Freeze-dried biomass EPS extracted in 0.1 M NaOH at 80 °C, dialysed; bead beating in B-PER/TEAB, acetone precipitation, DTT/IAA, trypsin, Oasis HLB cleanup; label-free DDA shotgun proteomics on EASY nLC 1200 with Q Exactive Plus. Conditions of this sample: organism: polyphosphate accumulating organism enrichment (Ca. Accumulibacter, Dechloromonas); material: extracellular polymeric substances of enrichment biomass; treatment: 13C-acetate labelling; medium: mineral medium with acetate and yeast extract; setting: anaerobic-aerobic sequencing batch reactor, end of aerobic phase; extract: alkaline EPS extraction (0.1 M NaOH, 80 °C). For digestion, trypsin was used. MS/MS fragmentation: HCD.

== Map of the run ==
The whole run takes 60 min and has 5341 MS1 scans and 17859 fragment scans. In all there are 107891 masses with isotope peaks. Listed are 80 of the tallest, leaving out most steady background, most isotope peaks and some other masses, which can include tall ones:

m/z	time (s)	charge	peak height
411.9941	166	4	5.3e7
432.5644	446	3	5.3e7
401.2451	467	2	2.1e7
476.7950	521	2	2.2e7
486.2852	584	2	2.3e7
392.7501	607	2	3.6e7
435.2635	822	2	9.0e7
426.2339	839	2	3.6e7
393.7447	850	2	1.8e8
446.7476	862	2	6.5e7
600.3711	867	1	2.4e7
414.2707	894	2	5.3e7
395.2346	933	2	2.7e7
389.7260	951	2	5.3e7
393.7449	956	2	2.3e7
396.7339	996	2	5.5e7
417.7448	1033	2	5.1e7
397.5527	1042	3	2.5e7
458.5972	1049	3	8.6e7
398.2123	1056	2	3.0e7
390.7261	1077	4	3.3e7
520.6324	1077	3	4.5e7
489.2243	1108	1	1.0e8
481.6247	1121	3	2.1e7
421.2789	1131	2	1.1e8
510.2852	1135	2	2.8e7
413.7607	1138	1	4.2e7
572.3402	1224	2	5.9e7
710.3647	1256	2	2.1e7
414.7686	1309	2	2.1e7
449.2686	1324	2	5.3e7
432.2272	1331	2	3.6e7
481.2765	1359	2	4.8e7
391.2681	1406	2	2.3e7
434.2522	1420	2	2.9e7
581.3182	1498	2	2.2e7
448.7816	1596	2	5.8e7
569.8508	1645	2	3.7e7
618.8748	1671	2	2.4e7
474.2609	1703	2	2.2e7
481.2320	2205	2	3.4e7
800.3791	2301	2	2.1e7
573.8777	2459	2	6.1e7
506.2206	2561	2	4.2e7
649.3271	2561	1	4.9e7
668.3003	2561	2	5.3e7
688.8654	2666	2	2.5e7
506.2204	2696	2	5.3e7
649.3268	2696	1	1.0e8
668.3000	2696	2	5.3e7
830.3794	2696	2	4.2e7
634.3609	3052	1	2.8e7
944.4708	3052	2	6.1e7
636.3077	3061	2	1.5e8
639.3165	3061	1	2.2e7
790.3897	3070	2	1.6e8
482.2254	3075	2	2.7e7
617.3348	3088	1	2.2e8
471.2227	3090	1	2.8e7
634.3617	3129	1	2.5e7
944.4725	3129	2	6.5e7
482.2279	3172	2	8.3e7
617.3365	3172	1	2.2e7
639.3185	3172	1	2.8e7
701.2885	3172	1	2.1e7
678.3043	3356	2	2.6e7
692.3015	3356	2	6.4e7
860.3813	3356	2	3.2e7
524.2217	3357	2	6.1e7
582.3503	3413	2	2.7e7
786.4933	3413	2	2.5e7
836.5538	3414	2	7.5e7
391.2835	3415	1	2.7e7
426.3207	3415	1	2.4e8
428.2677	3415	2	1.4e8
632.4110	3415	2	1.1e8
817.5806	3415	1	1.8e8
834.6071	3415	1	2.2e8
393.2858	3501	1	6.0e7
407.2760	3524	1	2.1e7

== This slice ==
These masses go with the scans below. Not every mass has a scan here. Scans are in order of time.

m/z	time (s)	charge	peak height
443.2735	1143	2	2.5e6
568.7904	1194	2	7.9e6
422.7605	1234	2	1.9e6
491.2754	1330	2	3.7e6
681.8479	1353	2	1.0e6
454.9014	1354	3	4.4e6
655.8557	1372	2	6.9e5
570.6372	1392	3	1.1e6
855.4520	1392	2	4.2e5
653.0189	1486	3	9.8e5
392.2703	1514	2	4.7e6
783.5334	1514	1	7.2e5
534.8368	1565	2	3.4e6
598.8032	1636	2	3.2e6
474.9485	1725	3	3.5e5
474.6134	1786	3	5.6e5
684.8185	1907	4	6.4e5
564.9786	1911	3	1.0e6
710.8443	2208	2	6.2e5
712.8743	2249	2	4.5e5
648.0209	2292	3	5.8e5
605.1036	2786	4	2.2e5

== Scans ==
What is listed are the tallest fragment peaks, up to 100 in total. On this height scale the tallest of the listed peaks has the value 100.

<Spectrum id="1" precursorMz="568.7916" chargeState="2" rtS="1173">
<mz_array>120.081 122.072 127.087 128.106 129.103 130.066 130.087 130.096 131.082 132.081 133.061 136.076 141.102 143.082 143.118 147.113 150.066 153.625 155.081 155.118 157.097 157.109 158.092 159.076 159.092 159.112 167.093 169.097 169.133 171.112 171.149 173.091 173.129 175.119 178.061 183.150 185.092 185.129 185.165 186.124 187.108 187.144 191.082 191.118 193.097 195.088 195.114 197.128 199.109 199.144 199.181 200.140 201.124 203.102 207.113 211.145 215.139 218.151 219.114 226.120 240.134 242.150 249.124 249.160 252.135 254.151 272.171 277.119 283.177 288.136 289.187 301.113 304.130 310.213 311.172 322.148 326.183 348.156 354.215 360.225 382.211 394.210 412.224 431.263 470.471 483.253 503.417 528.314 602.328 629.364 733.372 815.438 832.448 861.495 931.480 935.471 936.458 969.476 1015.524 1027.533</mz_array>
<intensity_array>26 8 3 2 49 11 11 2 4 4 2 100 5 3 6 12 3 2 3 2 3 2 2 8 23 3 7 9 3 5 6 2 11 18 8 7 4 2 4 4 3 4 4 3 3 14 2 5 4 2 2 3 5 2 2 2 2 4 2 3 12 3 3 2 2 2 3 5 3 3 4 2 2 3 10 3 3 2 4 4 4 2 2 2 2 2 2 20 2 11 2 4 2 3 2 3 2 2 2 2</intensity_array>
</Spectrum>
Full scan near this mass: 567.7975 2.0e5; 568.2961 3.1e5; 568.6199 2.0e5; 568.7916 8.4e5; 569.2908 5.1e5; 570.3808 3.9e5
Annotated peaks:
129.10	y1-H2O
130.09	y1-NH3
131.08	a2
136.08	immonium Y
147.11	y1
159.08	b2
159.09	immonium W
200.14	y2-H2O
201.12	y2-NH3
218.15	y2
240.13	int PAA
289.19	y3
304.13	b3-H2O
311.17	int PAAA
360.23	y4
382.21	int PAAAA
431.26	y5
528.31	y6
629.36	y7
815.44	y8
Proposed peptide: TGYWTPAAAAK (almost certain)

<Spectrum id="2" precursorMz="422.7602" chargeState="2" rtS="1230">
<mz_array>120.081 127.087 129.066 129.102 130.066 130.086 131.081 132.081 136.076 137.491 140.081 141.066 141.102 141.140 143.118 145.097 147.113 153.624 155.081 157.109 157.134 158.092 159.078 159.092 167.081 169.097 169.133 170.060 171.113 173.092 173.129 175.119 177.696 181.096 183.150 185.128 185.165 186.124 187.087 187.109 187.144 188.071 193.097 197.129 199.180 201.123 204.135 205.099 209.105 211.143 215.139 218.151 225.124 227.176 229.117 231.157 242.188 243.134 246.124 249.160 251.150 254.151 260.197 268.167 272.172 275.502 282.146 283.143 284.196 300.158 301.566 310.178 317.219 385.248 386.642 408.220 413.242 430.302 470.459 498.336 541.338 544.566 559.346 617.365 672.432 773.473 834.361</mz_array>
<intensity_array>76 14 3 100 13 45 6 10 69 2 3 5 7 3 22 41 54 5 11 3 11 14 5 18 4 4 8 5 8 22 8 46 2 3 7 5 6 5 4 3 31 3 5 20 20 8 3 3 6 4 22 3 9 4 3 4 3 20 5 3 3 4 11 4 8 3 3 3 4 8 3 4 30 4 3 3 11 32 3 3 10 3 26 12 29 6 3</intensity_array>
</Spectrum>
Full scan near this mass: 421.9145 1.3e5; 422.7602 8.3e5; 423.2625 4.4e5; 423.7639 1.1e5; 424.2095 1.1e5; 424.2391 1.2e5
Annotated peaks:
129.10	y1-H2O
130.09	y1-NH3
145.10	a2
147.11	y1
155.08	b2-H2O
173.09	b2
242.19	y2-H2O
260.20	y2
268.17	b3-H2O
282.15	int EIG-H2O
284.20	int IGL
300.16	int EIG
317.22	y3
413.24	int LEIG
430.30	y4
541.34	y5-H2O
559.35	y5
672.43	y6
773.47	y7
Proposed peptide: ATLEIGLK (almost certain)

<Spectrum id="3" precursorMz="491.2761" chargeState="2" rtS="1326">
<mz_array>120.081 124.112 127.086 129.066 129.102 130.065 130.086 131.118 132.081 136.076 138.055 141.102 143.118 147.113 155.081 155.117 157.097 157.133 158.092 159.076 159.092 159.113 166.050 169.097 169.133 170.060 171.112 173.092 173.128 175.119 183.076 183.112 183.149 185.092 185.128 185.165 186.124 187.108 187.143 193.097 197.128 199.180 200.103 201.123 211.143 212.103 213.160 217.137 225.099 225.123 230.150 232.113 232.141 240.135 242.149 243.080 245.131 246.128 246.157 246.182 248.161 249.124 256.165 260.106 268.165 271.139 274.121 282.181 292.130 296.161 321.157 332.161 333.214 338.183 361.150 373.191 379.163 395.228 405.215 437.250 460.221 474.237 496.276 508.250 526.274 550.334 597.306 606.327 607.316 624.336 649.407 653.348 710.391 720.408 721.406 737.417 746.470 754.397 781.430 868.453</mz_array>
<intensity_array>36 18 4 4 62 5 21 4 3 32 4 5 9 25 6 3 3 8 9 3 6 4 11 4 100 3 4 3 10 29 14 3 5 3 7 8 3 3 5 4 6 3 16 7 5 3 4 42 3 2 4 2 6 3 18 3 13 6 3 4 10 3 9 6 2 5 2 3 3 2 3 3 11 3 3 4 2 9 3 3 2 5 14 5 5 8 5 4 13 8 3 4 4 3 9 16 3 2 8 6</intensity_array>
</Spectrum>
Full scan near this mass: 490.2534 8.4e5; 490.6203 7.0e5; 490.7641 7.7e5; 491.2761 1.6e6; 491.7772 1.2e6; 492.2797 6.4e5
Annotated peaks:
129.10	y1-H2O
130.09	y1-NH3
136.08	immonium Y
147.11	y1
217.14	a2
245.13	b2
246.18	y2
333.21	y3
361.15	int QYS-H2O
373.19	int MIQ
379.16	int QYS
405.22	int IQY
496.28	y4
606.33	y5-H2O
624.34	y5
737.42	y6
868.45	y7
Proposed peptide: LMIQYSVK (almost certain)

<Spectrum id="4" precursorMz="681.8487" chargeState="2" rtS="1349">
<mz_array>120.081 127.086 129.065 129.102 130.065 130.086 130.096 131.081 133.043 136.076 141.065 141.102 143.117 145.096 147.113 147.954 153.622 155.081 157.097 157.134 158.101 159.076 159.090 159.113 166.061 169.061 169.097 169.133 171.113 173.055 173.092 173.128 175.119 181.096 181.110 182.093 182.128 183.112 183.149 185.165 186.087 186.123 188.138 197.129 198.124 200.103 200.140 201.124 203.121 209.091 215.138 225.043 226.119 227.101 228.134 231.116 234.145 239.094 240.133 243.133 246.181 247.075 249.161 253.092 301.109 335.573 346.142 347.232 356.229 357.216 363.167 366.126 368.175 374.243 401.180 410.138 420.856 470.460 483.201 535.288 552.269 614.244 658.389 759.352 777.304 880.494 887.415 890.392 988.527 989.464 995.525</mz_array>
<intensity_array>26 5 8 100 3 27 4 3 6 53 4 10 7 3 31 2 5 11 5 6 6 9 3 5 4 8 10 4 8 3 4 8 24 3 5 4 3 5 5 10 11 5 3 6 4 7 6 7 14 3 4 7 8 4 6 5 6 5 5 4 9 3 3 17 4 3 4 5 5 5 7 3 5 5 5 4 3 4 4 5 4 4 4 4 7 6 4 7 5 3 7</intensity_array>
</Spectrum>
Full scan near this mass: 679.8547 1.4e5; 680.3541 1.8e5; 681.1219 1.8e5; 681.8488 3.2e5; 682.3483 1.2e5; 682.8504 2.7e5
Annotated peaks:
129.10	y1-H2O
130.09	y1-NH3
136.08	immonium Y
147.11	y1
203.12	a2
231.12	b2
246.18	y2
356.23	y3-H2O
357.22	y3-NH3
368.18	b3
374.24	y3
410.14	int DMY
483.20	b4
614.24	b5
777.30	b6
880.49	y7
890.39	b7
989.46	b8
995.53	y8
Proposed peptide: MVHDMYLVQVK (almost certain)

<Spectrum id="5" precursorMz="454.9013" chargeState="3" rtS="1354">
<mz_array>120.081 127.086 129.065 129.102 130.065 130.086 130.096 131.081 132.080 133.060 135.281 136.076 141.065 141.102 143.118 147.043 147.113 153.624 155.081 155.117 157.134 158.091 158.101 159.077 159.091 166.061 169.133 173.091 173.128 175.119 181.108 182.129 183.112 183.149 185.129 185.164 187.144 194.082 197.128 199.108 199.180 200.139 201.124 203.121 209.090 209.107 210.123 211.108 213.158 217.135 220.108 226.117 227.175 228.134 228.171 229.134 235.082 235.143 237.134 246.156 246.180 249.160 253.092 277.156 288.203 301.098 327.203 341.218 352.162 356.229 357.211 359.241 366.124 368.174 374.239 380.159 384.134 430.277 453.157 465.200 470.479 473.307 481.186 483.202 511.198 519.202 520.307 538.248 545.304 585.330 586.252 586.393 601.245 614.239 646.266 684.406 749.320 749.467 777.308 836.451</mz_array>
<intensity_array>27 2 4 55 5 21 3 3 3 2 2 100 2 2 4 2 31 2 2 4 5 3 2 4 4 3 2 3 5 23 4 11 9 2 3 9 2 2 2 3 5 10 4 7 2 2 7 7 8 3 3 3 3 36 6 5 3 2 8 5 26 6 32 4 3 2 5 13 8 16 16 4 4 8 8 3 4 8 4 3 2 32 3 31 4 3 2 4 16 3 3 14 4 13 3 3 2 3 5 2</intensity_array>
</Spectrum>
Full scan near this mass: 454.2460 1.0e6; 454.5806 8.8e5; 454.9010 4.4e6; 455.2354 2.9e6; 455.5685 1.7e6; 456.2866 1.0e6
The same neutral mass as scan 4, in a different charge state and at about the same time. The peaks in common include that scan's b3, b4, b5, b6, y1, y2 and y3.
Annotated peaks:
129.10	y1-H2O
130.09	y1-NH3
136.08	immonium Y
147.11	y1
203.12	a2
228.17	y2-H2O
246.18	y2
327.20	int VQV
341.22	int LVQ
352.16	int VHD
356.23	y3-H2O
357.21	y3-NH3
368.17	b3
374.24	y3
384.13	int HDM
473.31	y4
483.20	b4
586.39	y5
614.24	b5
777.31	b6
Proposed peptide: MVHDMYLVQVK (almost certain)

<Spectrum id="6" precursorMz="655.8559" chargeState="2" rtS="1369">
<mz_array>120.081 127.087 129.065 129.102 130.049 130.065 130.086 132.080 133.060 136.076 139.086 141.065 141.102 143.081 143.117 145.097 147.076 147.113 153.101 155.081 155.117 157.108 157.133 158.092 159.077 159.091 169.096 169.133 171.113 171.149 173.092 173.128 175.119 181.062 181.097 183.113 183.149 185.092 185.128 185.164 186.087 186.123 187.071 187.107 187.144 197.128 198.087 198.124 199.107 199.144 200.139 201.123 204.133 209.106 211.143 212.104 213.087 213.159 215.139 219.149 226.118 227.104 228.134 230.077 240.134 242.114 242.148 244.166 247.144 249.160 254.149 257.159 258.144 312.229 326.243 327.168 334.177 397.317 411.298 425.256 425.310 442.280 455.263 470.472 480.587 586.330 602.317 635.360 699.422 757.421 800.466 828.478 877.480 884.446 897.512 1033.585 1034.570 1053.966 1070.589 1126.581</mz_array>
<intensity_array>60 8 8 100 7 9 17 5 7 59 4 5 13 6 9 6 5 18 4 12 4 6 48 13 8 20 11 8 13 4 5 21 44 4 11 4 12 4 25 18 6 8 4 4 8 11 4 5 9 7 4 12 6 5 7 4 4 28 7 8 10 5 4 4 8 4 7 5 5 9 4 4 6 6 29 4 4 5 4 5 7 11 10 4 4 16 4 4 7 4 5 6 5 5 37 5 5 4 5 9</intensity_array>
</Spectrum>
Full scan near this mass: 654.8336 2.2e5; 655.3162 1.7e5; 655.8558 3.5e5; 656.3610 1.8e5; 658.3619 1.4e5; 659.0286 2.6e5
Annotated peaks:
157.11	y1-H2O
157.13	a2
158.09	y1-NH3
175.12	y1
185.13	b2
228.13	int LGG
230.08	int GGD
240.13	int LGS-H2O
242.11	int GSP
242.15	b3
258.14	int LGS
425.26	y4-NH3
442.28	y4
586.33	y6
699.42	y7
800.47	y8
897.51	y9
1126.58	y12
Proposed peptide: ALGGDPTLGSPGLR (almost certain)

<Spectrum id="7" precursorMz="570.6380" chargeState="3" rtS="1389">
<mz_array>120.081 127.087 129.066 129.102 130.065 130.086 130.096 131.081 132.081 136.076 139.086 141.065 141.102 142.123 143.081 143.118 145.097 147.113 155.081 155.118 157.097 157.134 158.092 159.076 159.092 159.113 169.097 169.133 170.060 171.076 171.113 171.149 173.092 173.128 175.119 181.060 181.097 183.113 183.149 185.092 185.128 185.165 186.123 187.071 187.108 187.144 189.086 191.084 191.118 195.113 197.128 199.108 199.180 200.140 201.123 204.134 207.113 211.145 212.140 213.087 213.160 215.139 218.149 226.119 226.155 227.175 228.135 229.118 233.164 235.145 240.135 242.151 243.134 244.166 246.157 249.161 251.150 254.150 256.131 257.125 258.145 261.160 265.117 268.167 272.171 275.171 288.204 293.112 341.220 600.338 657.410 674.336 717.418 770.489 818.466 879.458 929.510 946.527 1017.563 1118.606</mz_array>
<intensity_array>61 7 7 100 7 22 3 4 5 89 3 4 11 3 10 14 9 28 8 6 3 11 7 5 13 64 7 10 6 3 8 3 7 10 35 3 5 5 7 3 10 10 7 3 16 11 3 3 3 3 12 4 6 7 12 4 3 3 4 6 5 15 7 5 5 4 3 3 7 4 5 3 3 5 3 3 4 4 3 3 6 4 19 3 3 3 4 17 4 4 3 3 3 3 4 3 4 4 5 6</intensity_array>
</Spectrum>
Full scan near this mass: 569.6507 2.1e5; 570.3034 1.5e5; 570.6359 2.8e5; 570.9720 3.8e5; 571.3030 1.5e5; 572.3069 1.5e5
Annotated peaks:
129.10	y1-H2O
130.09	y1-NH3
136.08	immonium Y
147.11	y1
159.11	a2
169.10	b2-H2O
187.11	b2
200.14	y2-H2O
201.12	y2-NH3
218.15	y2
717.42	y6
818.47	y7
929.51	y8-NH3
946.53	y8
1017.56	y9
1118.61	y10
Proposed peptide: SVYEITAQTKEELAK (almost certain)

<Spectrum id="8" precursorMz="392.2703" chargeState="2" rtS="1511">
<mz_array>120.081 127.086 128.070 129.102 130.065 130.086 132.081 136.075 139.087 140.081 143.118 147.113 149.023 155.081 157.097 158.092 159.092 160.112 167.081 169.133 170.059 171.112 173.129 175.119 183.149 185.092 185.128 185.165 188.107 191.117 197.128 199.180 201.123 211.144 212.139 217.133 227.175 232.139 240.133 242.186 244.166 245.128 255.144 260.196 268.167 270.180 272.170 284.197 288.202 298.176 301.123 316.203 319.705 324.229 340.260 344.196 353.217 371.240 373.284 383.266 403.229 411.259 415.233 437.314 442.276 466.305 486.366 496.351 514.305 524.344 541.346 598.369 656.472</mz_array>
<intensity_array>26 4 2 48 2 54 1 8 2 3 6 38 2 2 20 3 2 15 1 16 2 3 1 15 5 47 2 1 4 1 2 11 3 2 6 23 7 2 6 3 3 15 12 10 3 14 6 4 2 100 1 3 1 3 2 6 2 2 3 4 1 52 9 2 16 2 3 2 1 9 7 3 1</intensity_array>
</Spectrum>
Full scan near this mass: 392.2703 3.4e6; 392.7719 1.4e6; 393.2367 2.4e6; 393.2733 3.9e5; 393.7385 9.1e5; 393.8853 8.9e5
Annotated peaks:
129.10	y1-H2O
130.09	y1-NH3
147.11	y1
173.13	a2
183.15	int LP-CO
199.18	int LI-CO
201.12	b2
211.14	int LP
227.18	int LI
242.19	y2-H2O
260.20	y2
270.18	a3
298.18	b3
324.23	int LPL
340.26	int LII
373.28	y3
383.27	prec-H2O++
411.26	b4
437.31	int LPLI
486.37	y4
496.35	a5
524.34	b5
Proposed peptide: SLPLIIK (highly likely)

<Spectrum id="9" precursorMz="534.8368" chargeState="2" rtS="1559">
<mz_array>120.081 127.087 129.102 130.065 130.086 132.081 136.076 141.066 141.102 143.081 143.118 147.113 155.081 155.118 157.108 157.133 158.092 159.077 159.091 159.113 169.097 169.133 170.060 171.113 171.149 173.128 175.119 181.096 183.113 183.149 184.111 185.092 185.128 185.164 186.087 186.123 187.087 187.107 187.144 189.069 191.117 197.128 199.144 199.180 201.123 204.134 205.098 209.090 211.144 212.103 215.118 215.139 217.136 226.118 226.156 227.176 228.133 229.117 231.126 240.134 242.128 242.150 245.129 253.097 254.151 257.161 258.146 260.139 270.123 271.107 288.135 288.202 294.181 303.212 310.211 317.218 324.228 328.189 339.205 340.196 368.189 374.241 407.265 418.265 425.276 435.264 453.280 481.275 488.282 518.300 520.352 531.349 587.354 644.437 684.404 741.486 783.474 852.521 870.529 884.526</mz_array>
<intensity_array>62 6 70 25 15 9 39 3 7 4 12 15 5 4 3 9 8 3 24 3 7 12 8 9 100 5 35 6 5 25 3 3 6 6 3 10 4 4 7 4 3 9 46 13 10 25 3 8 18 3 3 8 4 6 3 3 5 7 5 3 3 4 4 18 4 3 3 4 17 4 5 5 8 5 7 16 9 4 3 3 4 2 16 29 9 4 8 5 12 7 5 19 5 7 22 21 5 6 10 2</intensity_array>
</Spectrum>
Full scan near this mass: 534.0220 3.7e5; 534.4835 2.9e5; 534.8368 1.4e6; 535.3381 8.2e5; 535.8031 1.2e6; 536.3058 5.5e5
Annotated peaks:
129.10	y1-H2O
130.09	y1-NH3
147.11	y1
171.15	a2
186.12	y2-H2O
187.11	y2-NH3
199.14	b2
204.13	y2
317.22	y3
324.23	int PII
328.19	b3
418.27	y4
425.28	int PIIT
531.35	y5
644.44	y6
741.49	y7
852.52	y8-H2O
870.53	y8
Proposed peptide: VVEPIITLGK (almost certain)

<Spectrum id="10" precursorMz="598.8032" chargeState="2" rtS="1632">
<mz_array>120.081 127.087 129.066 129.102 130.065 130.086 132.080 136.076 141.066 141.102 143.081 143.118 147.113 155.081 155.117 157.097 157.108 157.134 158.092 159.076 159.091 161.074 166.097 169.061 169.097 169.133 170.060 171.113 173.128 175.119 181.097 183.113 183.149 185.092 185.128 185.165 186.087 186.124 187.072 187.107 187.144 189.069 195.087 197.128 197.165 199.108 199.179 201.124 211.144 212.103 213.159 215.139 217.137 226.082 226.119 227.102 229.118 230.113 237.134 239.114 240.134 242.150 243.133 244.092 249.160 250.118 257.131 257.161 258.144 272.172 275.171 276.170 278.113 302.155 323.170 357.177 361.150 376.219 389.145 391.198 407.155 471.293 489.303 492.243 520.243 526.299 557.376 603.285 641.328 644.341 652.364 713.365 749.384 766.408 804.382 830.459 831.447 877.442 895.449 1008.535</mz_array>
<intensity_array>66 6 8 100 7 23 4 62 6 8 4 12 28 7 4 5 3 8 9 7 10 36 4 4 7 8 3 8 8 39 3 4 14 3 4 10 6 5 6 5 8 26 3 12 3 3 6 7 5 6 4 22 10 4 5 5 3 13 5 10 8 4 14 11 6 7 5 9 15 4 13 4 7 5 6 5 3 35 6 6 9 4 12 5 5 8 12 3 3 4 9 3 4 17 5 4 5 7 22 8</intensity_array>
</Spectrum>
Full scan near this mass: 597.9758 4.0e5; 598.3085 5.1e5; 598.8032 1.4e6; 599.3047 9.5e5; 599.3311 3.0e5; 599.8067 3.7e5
Annotated peaks:
129.10	y1-H2O
130.09	y1-NH3
136.08	immonium Y
147.11	y1
161.07	a2
189.07	b2
257.16	y2-H2O
258.14	y2-NH3
275.17	y2
302.16	b3
357.18	int IEN
376.22	y3
389.15	int ENY-H2O
391.20	int NYL
407.16	int ENY
471.29	y4-H2O
489.30	y4
492.24	int NYLT
520.24	int IENY
652.36	y5
749.38	y6-NH3
766.41	y6
877.44	y7-H2O
895.45	y7
1008.54	y8
Proposed peptide: GMIENYLTQK (almost certain)

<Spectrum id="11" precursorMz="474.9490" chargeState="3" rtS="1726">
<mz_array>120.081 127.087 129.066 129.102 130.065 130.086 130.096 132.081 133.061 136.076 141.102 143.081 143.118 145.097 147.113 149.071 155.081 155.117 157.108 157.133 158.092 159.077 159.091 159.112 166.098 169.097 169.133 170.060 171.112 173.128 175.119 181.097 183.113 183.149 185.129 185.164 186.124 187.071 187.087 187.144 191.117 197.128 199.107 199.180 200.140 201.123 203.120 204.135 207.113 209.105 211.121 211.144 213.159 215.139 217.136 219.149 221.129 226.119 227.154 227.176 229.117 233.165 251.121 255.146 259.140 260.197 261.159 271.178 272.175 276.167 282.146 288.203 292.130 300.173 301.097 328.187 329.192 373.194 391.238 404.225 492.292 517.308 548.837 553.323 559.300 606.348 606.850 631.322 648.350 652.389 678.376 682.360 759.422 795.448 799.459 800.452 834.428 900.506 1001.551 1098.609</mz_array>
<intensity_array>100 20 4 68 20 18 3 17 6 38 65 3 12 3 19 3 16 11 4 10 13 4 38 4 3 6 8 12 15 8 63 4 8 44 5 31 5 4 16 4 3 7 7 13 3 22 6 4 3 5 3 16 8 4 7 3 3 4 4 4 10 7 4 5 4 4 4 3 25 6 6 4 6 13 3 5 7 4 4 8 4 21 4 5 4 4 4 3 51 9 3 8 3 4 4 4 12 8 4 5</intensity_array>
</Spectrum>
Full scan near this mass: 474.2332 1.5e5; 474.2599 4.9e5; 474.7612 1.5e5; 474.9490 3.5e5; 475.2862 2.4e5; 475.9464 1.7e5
Annotated peaks:
120.08	immonium F
171.11	y2-H2O
183.15	a2
211.14	b2
548.84	b10++
553.32	y5
606.35	y11++
606.85	y11++ M+1
652.39	y6
799.46	y7
900.51	y8
1001.55	y9
1098.61	y10
Proposed peptide: LPIPTTFVARHLG via the M+1 peak (highly likely)

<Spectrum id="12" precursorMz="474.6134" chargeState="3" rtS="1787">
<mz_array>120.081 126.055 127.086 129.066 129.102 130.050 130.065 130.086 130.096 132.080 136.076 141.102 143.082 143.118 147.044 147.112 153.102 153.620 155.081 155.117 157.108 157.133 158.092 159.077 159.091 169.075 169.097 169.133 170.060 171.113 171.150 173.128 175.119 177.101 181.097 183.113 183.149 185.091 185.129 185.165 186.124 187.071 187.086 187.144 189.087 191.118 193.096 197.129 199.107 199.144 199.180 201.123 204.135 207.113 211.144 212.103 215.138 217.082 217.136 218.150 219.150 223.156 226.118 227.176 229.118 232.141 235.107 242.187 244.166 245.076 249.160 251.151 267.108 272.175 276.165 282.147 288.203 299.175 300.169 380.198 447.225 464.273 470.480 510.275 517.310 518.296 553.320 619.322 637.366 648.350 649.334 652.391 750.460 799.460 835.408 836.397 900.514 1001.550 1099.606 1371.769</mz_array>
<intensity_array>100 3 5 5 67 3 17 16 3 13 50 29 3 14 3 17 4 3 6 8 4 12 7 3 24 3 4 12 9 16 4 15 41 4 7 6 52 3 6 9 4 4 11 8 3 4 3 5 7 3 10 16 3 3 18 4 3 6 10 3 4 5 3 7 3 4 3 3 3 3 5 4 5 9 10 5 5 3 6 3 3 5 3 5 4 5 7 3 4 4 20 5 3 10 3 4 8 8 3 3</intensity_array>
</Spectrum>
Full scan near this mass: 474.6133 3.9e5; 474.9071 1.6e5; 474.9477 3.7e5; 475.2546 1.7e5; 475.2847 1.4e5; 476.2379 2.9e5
Annotated peaks:
120.08	immonium F
171.11	y2-H2O
183.15	a2
211.14	b2
447.23	int PTTF
464.27	y4-H2O
553.32	y5
652.39	y6
799.46	y7
900.51	y8
1001.55	y9
Proposed peptide: LPIPTTFVARHLG (highly likely)

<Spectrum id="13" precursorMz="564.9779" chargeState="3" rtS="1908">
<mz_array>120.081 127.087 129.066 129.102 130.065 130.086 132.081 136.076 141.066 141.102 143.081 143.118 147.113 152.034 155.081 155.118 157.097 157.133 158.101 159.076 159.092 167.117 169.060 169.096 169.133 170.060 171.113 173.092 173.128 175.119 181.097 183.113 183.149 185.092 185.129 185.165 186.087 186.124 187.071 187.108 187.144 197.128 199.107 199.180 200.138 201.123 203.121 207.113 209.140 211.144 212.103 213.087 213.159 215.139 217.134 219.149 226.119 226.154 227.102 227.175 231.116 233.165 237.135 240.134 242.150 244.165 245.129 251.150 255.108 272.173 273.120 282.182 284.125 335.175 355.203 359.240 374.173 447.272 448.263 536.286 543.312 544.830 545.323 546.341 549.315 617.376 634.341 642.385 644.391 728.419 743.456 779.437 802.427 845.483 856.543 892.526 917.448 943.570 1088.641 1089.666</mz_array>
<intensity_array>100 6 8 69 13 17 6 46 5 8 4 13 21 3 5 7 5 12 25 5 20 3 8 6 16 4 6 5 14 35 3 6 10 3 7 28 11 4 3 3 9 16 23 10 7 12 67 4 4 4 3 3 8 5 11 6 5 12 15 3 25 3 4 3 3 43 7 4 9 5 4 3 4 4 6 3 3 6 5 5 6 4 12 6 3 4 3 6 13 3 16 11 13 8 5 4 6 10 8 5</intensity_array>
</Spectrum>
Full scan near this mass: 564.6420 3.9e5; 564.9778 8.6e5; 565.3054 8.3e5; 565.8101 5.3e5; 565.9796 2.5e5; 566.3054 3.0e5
Annotated peaks:
120.08	immonium F
129.10	y1-H2O
130.09	y1-NH3
147.11	y1
187.11	y3++
203.12	a2
226.15	y2-H2O
231.12	b2
244.17	y2
355.20	y3-H2O
374.17	int FPE
447.27	int PVIH
543.31	y5
544.83	y10++
546.34	int PVIHV
617.38	int PVIHVA
642.39	y6
779.44	y7
892.53	y8
1088.64	y10
Proposed peptide: MVFPEPVIHVAVEPK via the M+1 peak (almost certain)

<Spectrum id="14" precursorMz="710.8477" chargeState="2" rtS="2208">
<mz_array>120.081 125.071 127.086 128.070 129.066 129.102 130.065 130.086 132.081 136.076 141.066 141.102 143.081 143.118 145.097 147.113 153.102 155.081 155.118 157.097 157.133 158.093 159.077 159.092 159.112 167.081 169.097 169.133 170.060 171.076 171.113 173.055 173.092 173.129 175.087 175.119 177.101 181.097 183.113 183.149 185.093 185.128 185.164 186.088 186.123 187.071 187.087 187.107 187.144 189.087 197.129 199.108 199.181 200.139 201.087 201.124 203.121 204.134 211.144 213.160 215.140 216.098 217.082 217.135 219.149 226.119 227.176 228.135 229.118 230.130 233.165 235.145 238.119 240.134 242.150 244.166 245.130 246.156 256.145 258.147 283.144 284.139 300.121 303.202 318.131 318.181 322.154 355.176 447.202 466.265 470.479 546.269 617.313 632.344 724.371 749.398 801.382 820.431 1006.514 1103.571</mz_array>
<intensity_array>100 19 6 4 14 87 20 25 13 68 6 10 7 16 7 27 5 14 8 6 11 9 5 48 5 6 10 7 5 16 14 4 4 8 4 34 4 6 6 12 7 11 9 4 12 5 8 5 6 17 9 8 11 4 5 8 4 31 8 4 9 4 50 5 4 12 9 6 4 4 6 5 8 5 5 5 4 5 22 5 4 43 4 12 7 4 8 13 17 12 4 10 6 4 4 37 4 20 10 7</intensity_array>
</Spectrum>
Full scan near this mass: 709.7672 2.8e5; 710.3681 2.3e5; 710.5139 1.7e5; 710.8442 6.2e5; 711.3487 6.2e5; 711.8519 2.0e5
Annotated peaks:
129.10	y1-H2O
130.09	y1-NH3
136.08	immonium Y
147.11	y1
159.09	immonium W
186.12	y2-H2O
187.11	y2-NH3
189.09	a2
204.13	y2
217.08	b2
300.12	b3-H2O
303.20	y3
318.13	b3
355.18	int PWA
447.20	int PWY
466.27	y4
546.27	int PWYV
749.40	y6
820.43	y7
1006.51	y8
1103.57	y9
Proposed peptide: TDTPWAPWYVGK (almost certain)

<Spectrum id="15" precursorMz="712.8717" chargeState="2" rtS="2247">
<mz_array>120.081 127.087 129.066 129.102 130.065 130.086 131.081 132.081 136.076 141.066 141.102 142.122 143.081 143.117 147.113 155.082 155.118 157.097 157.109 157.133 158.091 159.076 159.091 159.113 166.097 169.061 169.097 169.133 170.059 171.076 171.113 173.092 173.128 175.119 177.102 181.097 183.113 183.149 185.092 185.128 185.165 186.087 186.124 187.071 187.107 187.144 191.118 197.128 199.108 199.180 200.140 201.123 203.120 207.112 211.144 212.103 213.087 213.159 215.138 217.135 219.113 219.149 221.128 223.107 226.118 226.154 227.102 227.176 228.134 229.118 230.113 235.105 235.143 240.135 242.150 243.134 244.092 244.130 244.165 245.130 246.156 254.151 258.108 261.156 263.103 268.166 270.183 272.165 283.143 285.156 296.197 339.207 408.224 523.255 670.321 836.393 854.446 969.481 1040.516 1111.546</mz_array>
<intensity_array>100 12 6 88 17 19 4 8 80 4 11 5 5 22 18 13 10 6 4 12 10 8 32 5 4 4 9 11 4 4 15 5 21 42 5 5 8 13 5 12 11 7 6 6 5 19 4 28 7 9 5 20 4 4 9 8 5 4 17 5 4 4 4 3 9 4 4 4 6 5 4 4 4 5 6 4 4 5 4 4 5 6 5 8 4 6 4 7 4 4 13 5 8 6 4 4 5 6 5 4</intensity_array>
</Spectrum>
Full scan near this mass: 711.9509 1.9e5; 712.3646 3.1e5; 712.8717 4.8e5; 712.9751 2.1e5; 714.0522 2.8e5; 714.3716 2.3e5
Annotated peaks:
120.08	immonium F
129.10	y1-H2O
130.09	y1-NH3
147.11	y1
187.14	a2
197.13	b2-H2O
215.14	b2
242.15	int VAA
244.13	y2-NH3
258.11	int AAD
261.16	y2
296.20	b3-H2O
408.22	y3
523.26	y4
670.32	y5
854.45	y7
969.48	y8
1040.52	y9
1111.55	y10
Proposed peptide: ITVAADALFDFNK (almost certain)

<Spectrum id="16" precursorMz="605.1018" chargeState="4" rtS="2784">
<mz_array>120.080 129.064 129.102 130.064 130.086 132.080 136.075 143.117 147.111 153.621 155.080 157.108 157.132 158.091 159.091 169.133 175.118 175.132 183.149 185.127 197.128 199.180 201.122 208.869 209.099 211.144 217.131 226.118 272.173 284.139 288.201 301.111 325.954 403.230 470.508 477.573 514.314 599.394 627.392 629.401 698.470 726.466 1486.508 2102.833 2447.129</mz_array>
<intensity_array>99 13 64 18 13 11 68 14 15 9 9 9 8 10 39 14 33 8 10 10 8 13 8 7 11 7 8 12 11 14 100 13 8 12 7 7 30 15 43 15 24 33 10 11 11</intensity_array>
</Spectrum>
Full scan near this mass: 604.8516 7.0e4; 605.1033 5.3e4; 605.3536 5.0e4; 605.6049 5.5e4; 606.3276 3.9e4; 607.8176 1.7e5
Annotated peaks:
120.08	immonium F
136.08	immonium Y
157.11	y1-H2O
158.09	y1-NH3
159.09	immonium W
169.13	int VP-CO
175.12	y1
197.13	int VP
201.12	b3++
284.14	int PW
288.20	y2
403.23	y3
514.31	b4
627.39	b5
629.40	y5
698.47	a6
726.47	b6
Proposed peptide: RPFLIVPPWINKYYILDLR via the M+1 peak (more likely than not); RPFLIVPPWIN[+0.9840]KYYILDLR (less likely)

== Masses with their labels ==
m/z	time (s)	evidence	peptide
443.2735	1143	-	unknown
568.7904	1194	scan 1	TGYWTPAAAAK
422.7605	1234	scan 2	ATLEIGLK
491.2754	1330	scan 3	LMIQYSVK
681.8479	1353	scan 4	MVHDMYLVQVK
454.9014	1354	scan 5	MVHDMYLVQVK
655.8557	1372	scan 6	ALGGDPTLGSPGLR
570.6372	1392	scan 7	SVYEITAQTKEELAK
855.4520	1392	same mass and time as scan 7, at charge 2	SVYEITAQTKEELAK
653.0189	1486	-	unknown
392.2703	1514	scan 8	SLPLIIK
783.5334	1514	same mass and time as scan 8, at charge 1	SLPLIIK
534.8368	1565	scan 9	VVEPIITLGK
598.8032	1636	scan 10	GMIENYLTQK
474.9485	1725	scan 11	LPIPTTFVARHLG via the M+1 peak
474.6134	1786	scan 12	LPIPTTFVARHLG
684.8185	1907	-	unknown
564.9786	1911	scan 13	MVFPEPVIHVAVEPK via the M+1 peak
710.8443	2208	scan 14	TDTPWAPWYVGK
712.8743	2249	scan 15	ITVAADALFDFNK
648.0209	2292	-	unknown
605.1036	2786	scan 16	RPFLIVPPWINKYYILDLR via the M+1 peak (uncertain)